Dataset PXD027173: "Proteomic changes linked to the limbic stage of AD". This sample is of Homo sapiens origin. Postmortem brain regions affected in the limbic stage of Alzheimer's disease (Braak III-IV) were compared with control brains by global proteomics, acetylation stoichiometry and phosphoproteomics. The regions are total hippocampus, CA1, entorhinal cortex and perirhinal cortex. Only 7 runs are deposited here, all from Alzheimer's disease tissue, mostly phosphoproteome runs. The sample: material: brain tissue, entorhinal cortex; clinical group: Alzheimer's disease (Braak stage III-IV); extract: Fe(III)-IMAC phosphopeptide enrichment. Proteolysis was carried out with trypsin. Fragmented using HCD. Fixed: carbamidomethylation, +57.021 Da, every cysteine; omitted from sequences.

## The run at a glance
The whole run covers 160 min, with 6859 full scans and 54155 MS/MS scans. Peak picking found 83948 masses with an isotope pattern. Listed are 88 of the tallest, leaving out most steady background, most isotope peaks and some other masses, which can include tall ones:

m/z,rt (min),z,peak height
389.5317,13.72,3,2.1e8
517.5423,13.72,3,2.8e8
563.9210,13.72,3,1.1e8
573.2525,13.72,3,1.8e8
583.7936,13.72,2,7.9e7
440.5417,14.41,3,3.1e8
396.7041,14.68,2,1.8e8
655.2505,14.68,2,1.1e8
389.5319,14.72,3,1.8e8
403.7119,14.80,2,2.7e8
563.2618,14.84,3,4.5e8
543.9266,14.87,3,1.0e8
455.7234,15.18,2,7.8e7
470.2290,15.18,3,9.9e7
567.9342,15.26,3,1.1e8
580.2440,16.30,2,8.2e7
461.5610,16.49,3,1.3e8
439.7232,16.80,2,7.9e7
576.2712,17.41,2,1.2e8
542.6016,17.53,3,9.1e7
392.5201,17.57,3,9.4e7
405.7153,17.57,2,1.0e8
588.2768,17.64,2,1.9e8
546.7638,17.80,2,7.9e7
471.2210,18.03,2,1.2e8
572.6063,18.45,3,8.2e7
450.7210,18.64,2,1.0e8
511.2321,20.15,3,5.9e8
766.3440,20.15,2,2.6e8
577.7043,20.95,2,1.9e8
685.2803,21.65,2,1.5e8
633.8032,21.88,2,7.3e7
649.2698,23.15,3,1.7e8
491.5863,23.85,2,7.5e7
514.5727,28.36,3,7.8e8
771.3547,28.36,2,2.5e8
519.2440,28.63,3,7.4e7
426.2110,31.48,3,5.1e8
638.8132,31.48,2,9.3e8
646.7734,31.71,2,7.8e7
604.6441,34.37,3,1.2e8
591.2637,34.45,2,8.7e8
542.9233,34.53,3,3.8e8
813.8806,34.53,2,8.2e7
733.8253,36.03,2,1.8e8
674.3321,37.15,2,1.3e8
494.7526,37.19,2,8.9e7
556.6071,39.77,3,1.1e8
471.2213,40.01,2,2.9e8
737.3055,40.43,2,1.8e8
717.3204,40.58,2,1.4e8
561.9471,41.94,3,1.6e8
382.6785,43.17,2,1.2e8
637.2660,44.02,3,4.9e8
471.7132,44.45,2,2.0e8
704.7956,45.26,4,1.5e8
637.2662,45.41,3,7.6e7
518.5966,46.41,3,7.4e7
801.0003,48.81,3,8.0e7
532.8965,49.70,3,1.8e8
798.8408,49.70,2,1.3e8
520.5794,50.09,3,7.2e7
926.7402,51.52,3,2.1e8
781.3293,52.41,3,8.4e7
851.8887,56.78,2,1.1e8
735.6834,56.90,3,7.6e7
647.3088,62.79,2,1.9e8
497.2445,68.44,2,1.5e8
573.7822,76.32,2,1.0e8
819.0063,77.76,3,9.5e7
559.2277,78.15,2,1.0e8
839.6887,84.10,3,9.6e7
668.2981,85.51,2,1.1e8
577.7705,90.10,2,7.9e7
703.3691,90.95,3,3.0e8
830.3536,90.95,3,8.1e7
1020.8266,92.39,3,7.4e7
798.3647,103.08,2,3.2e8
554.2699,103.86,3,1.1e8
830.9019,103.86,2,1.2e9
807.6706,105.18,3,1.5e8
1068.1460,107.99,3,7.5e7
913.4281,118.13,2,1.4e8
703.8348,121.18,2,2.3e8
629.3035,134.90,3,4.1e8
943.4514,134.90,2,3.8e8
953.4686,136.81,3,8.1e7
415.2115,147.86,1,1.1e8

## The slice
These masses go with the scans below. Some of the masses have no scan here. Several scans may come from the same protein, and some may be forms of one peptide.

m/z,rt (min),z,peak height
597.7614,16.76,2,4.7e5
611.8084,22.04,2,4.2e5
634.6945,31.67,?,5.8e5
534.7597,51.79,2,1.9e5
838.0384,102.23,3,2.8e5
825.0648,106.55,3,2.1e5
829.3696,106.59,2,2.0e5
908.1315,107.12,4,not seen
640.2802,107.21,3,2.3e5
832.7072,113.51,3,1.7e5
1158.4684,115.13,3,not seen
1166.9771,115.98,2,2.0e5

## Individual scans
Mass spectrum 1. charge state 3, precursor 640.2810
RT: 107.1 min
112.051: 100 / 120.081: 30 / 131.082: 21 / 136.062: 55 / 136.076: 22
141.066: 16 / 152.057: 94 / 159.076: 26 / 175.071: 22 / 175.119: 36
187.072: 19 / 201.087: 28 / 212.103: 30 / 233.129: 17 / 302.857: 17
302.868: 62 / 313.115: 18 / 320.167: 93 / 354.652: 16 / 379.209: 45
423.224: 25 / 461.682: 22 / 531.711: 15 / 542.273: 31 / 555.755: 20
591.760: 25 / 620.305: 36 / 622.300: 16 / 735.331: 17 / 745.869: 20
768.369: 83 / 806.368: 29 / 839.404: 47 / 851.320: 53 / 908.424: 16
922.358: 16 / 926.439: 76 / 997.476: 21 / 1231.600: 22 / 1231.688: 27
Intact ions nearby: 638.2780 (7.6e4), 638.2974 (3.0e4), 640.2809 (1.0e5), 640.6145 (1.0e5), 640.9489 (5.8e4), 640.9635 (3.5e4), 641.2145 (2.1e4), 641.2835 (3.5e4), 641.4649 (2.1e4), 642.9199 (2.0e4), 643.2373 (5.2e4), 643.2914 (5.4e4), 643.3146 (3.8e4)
Peptide: SSSS[+79.9663]PPIDAASAEPYGFR
Assignment confidence: likely
Close rivals: SSS[+79.9663]SPPIDAASAEPYGFR (long shot)
Source protein: Microtubule-associated protein 1B (MAP1B, P46821)
What each peak is for the leading candidate: {"y5++": 320.167, "y6": 768.369, "y8": 926.439, "b8": 851.320, "y7": 839.404, "y3": 379.209, "y1": 175.119, "y4": 542.273, "imm. F": 120.081, "internal-AE": 201.087, "internal-AS": 159.076, "internal-PPID": 423.224, "b2": 175.071, "imm. Y": 136.076, "y9": 997.476, "internal-AS-CO": 131.082, "y14++": 745.869, "internal-DA": 187.072, "y5-NH3": 622.300, "b9": 922.358, "y8-H2O": 908.424, "internal-AS-H2O": 141.066}

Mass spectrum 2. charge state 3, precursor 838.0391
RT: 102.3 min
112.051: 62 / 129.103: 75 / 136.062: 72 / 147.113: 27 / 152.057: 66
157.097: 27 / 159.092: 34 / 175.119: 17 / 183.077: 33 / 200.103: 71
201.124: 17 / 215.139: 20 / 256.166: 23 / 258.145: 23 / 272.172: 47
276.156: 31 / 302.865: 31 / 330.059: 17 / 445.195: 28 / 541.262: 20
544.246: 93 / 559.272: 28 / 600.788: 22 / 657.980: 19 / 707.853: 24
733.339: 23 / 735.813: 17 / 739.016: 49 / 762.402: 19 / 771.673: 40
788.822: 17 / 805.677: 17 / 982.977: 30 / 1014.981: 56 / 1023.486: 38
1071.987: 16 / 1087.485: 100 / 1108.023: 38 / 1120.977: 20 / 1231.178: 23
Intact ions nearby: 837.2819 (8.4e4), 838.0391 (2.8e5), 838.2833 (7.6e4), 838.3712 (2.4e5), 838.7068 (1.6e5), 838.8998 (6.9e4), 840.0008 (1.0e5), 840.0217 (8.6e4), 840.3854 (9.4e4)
Peptide: AQWGS[+79.9663]NM[+15.9949]QVTLIPTHDSEVM[+15.9949]R
Assignment confidence: likely
Close rivals: AQWGSNM[+15.9949]QVT[+79.9663]LIPTHDSEVM[+15.9949]R (long shot)
Source protein: Microtubule-associated protein 1B (MAP1B, P46821)
What each peak is for the leading candidate: {"y9": 1087.485, "y9++": 544.246, "b2": 200.103, "y18-H3PO4++": 1014.981, "y19+++": 771.673, "y9-CH4SO": 1023.486, "y19-H3PO4++": 1108.023, "imm. W": 159.092, "b2-NH3": 183.077, "y7++": 445.195, "y12++": 707.853, "y10++": 600.788, "y1": 175.119}

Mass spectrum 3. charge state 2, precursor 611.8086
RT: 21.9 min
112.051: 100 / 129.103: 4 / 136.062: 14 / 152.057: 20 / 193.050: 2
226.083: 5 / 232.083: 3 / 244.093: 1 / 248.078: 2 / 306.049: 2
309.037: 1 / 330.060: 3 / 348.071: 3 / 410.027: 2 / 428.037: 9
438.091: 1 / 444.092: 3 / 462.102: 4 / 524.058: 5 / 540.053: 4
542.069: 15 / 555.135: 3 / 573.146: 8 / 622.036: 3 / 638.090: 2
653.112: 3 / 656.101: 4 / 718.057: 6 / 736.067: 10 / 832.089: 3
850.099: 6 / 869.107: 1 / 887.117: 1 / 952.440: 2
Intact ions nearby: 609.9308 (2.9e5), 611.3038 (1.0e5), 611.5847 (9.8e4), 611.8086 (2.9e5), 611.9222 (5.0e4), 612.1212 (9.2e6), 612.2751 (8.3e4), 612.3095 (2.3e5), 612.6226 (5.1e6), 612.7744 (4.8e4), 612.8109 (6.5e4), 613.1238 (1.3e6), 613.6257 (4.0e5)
Peptide: AAKPTTT[+79.9663]PEVK
Assignment confidence: toss-up
Close rivals: AAKPTT[+79.9663]TPEVK (long shot); AAKPT[+79.9663]TTPEVK (long shot)
Source protein: Microtubule-associated protein 1B (MAP1B, P46821), if the peptide is right
What each peak is for the leading candidate: {"y1-H2O": 129.103, "y8": 952.440}

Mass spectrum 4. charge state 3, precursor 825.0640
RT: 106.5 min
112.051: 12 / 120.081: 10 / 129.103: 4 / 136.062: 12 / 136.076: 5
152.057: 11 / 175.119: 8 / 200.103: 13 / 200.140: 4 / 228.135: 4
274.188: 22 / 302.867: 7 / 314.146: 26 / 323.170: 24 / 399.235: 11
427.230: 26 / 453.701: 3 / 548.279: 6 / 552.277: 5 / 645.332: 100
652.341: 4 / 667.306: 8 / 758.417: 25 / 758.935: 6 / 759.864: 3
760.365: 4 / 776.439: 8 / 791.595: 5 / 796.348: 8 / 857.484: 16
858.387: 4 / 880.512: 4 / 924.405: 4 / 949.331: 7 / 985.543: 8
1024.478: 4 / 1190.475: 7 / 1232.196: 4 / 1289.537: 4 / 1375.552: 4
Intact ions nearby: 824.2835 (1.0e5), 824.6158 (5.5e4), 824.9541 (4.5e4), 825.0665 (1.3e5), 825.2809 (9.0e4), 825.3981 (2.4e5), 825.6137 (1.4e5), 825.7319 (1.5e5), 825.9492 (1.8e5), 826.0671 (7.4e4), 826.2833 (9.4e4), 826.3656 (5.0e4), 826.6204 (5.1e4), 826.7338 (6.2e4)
Peptide: AQNLPQS[+79.9663]PENTDLQVIPGSQTR
Assignment confidence: very likely
Close rivals: AQNLPQSPENT[+79.9663]DLQVIPGSQTR (long shot)
Source protein: Metal transporter CNNM3 (CNNM3, Q8NE01)
What each peak is for the leading candidate: {"y6": 645.332, "b4": 427.230, "b3": 314.146, "y7": 758.417, "y6++": 323.170, "y8": 857.484, "b2": 200.103, "a4": 399.235, "y1": 175.119, "y9": 985.543, "y5": 548.279, "b12": 1375.552, "internal-NL": 228.135, "internal-NL-CO": 200.140, "b6": 652.341}

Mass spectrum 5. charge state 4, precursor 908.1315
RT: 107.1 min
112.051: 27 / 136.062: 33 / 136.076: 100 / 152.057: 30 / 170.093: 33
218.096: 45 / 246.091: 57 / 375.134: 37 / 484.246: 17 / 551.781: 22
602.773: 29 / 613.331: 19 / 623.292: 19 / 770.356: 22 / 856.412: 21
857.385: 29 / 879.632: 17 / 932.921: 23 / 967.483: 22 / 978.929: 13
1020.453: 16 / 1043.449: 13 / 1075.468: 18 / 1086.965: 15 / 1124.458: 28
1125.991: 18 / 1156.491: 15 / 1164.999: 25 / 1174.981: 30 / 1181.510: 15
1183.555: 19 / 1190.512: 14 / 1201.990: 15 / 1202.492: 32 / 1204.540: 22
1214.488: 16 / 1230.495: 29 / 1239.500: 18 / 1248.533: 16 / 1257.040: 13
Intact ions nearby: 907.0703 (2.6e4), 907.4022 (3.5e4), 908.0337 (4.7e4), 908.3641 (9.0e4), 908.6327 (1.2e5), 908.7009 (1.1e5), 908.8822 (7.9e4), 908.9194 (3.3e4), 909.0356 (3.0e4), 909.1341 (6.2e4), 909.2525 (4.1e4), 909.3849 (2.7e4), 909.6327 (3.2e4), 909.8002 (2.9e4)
Peptide: RLLDDIS[+79.9663]NGYDDSEDGGHTLGDPSYSYETTEK
Assignment confidence: toss-up
Close rivals: RLLDDISNGY[+79.9663]DDSEDGGHTLGDPSYSYETTEK (long shot); RLLDDISNGYDDS[+79.9663]EDGGHTLGDPSYSYETTEK (long shot)
Source protein: Microtubule-associated protein 1B (MAP1B, P46821)
What each peak is for the leading candidate: {"imm. Y": 136.076, "y22++ M+1": 1202.492, "y7": 857.385, "y10++": 602.773, "y6": 770.356, "y10": 1204.540, "b5": 613.331, "y8": 1020.453, "y20++": 1086.965, "y22++": 1201.990, "y18++": 978.929, "y19++": 1043.449}

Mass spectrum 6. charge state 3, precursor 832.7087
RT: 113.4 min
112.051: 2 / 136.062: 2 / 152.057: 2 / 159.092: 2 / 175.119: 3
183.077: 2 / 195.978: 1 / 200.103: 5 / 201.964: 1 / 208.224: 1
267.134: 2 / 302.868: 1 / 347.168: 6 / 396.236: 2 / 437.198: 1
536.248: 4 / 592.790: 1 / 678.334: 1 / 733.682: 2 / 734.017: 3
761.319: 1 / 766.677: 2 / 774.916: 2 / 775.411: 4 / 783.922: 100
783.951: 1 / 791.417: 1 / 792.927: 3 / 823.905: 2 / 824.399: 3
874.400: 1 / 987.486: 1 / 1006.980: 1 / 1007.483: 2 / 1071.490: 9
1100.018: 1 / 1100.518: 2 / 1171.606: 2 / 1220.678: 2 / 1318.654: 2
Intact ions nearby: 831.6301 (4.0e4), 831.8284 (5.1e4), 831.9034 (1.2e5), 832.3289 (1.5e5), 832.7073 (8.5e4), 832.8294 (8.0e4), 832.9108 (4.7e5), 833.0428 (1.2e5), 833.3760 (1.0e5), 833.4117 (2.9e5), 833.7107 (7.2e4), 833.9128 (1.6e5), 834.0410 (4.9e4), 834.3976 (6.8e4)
Peptide: AQWGS[+79.9663]NM[+15.9949]QVTLIPTHDSEVMR
Assignment confidence: toss-up
Close rivals: AQWGSNM[+15.9949]QVT[+79.9663]LIPTHDSEVMR (toss-up)
Source protein: Microtubule-associated protein 1B (MAP1B, P46821)
What each peak is for the leading candidate: {"y9": 1071.490, "b2": 200.103, "y9++": 536.248, "y1": 175.119, "y18-H3PO4++ M+1": 1007.483, "y19-H3PO4++ M+1": 1100.518, "b2-NH3": 183.077, "imm. W": 159.092, "y7++": 437.198, "y18-H3PO4++": 1006.980, "y19-H3PO4++": 1100.018, "y10++": 592.790}

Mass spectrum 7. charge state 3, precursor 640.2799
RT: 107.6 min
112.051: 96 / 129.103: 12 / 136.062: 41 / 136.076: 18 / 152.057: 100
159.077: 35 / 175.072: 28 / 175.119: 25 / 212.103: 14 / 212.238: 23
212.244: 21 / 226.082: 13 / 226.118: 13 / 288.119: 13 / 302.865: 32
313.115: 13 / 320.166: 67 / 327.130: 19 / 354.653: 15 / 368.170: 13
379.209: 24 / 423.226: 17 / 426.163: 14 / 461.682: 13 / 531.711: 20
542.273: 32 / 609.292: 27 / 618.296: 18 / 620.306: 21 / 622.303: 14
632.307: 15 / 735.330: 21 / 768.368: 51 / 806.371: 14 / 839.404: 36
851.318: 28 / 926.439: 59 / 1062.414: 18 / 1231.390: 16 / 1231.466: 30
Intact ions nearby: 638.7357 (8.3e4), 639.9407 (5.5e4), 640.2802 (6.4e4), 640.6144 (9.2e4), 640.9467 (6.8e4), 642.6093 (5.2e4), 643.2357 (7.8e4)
Peptide: SSSS[+79.9663]PPIDAASAEPYGFR
Assignment confidence: likely
Close rivals: SSS[+79.9663]SPPIDAASAEPYGFR (long shot)
Source protein: Microtubule-associated protein 1B (MAP1B, P46821)
What each peak is for the leading candidate: {"y5++": 320.166, "y8": 926.439, "y6": 768.368, "y7": 839.404, "y4": 542.273, "b8": 851.318, "b2": 175.072, "y1": 175.119, "y3": 379.209, "b11-H2O": 1062.414, "imm. Y": 136.076, "internal-PPID": 423.226, "y5-NH3": 622.303, "internal-SAE": 288.119}

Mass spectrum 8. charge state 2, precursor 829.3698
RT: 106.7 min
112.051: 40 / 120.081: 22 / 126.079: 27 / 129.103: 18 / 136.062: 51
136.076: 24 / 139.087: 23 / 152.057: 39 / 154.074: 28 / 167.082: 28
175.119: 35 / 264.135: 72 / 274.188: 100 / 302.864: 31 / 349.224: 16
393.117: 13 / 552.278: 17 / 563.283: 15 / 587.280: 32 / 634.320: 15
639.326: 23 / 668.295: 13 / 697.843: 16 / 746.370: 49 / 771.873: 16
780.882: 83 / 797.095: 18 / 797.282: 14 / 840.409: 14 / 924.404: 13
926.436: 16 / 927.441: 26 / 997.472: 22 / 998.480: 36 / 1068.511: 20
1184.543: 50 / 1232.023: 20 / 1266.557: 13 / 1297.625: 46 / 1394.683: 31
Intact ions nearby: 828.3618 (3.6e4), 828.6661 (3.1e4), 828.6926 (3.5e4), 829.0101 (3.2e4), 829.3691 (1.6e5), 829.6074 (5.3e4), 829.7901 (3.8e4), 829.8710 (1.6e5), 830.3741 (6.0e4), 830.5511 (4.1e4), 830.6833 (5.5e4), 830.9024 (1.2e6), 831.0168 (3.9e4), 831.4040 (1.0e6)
Peptide: S[+79.9663]PPIDAASAEPYGFR
Assignment confidence: near certain
Source protein: Microtubule-associated protein 1B (MAP1B, P46821)
What each peak is: {"b3-H3PO4": 264.135, "y1": 175.119, "b2-H3PO4": 167.082, "imm. Y": 136.076, "y5": 639.326, "y9": 997.472, "imm. F": 120.081, "y10": 1068.511, "y8": 926.436, "b7-H3PO4": 634.320, "b6-H3PO4": 563.283}

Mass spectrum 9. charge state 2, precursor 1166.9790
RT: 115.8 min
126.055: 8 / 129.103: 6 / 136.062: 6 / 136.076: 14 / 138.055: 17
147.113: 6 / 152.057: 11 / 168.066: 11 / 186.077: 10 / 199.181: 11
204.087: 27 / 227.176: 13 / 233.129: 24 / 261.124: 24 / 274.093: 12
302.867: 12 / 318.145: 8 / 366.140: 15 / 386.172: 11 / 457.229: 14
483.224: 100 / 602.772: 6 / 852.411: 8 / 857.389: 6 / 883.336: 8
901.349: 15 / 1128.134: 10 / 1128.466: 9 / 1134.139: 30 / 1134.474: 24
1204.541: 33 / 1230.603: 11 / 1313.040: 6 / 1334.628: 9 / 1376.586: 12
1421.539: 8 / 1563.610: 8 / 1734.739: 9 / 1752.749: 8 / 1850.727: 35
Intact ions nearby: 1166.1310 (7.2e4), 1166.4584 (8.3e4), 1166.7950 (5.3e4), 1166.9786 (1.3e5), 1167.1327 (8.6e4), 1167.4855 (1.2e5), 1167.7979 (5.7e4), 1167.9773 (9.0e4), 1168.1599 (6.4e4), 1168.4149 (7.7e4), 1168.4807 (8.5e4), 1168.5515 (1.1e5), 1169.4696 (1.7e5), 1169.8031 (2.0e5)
Peptide: TATCHSSSS[+79.9663]PPIDAASAEPYGF
Assignment confidence: long shot
Close rivals: TATCHSSS[+79.9663]SPPIDAASAEPYGF (long shot); T[+79.9663]ATCHSSSSPPIDAASAEPYGF (long shot); TATCHSS[+79.9663]SSPPIDAASAEPYGF (long shot)
Source protein: Microtubule-associated protein 1B (MAP1B, P46821), if the peptide is right
What each peak is for the leading candidate: {"y4": 483.224, "b18": 1850.727, "b9-H3PO4": 901.349, "imm. Y": 136.076, "y3": 386.172, "y13": 1334.628, "internal-PYG": 318.145, "b18-H3PO4": 1752.749, "b15": 1563.610, "b13": 1421.539}

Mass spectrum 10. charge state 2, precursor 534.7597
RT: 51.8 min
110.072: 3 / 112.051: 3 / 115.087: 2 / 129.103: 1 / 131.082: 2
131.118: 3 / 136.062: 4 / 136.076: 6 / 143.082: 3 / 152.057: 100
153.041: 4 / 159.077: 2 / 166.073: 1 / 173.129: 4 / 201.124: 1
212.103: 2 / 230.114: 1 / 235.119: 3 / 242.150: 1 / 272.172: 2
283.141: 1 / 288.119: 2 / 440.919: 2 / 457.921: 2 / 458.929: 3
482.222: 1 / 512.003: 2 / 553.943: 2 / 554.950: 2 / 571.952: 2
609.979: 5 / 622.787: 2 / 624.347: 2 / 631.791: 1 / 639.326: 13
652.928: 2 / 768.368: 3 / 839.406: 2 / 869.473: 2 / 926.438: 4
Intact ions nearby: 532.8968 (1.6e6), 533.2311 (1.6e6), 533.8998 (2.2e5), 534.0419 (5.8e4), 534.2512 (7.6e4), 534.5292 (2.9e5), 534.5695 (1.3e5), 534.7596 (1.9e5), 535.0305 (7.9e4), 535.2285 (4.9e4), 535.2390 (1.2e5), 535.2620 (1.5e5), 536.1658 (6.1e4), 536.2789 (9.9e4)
Peptide: AASAEPYGFR
Assignment confidence: very likely
Source protein: Microtubule-associated protein 1B (MAP1B, P46821)
What each peak is: {"y5": 639.326, "imm. Y": 136.076, "y8": 926.438, "y6": 768.368, "b2": 143.082, "a2": 115.087, "y7": 839.406, "b3-H2O": 212.103, "b3": 230.114, "b4-H2O": 283.141}

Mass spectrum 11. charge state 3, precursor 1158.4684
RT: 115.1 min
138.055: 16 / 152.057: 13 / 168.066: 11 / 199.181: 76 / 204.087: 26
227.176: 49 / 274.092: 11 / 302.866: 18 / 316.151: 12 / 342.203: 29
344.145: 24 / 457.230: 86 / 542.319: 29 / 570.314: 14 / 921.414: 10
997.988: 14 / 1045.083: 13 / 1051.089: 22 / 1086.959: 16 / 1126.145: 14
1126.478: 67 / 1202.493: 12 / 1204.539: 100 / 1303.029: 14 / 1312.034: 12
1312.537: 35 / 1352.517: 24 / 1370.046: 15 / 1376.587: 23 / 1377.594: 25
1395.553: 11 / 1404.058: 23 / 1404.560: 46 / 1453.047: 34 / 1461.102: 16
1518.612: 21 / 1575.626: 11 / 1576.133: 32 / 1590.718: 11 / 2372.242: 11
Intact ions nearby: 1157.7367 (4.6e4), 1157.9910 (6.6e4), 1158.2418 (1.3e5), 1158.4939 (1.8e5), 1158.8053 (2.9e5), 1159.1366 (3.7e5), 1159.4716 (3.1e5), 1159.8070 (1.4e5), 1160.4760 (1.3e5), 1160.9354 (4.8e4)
Peptide: LLDDIS[+79.9663]NGYDDSEDGGHTLGDPSYSYETTEK
Assignment confidence: toss-up
Close rivals: LLDDISNGY[+79.9663]DDSEDGGHTLGDPSYSYETTEK (long shot); LLDDISNGYDDS[+79.9663]EDGGHTLGDPSYSYETTEK (long shot)
Source protein: Microtubule-associated protein 1B (MAP1B, P46821)
What each peak is for the leading candidate: {"y10": 1204.539, "b4": 457.230, "a2": 199.181, "b2": 227.176, "y24++ M+1": 1312.537, "b3": 342.203, "a5": 542.319, "y12 M+1": 1377.594, "internal-LDD": 344.145, "y12": 1376.587, "y20++": 1086.959, "y24-H2O++": 1303.029, "b5": 570.314, "y24++": 1312.034, "y14": 1590.718, "y17++": 921.414}

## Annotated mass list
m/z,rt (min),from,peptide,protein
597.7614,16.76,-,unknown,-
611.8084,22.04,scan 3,AAKPTTT[+79.9663]PEVK (only a guess),"MAP1B, if the peptide is right"
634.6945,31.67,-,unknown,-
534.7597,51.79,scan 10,AASAEPYGFR,MAP1B
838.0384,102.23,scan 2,AQWGS[+79.9663]NM[+15.9949]QVTLIPTHDSEVM[+15.9949]R (site uncertain),MAP1B
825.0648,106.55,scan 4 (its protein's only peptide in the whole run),AQNLPQS[+79.9663]PENTDLQVIPGSQTR (site uncertain),CNNM3 (rests on one peptide)
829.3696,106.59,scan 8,S[+79.9663]PPIDAASAEPYGFR,MAP1B
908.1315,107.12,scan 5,RLLDDIS[+79.9663]NGYDDSEDGGHTLGDPSYSYETTEK (site uncertain),MAP1B
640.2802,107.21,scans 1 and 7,SSSS[+79.9663]PPIDAASAEPYGFR (site uncertain),MAP1B
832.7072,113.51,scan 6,AQWGS[+79.9663]NM[+15.9949]QVTLIPTHDSEVMR (site uncertain),MAP1B
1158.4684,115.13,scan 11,LLDDIS[+79.9663]NGYDDSEDGGHTLGDPSYSYETTEK (site uncertain),MAP1B
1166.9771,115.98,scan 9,TATCHSSSS[+79.9663]PPIDAASAEPYGF (only a guess),"MAP1B, if the peptide is right"

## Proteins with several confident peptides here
- Scans 1, 2, 5, 6, 7, 8, 10 and 11: 6 peptides of Microtubule-associated protein 1B (MAP1B, P46821). These scans cover residues 1816-1833, 1982-2013 and 2410-2430 of its 2468 residues. Scans 3 and 9 may belong here too.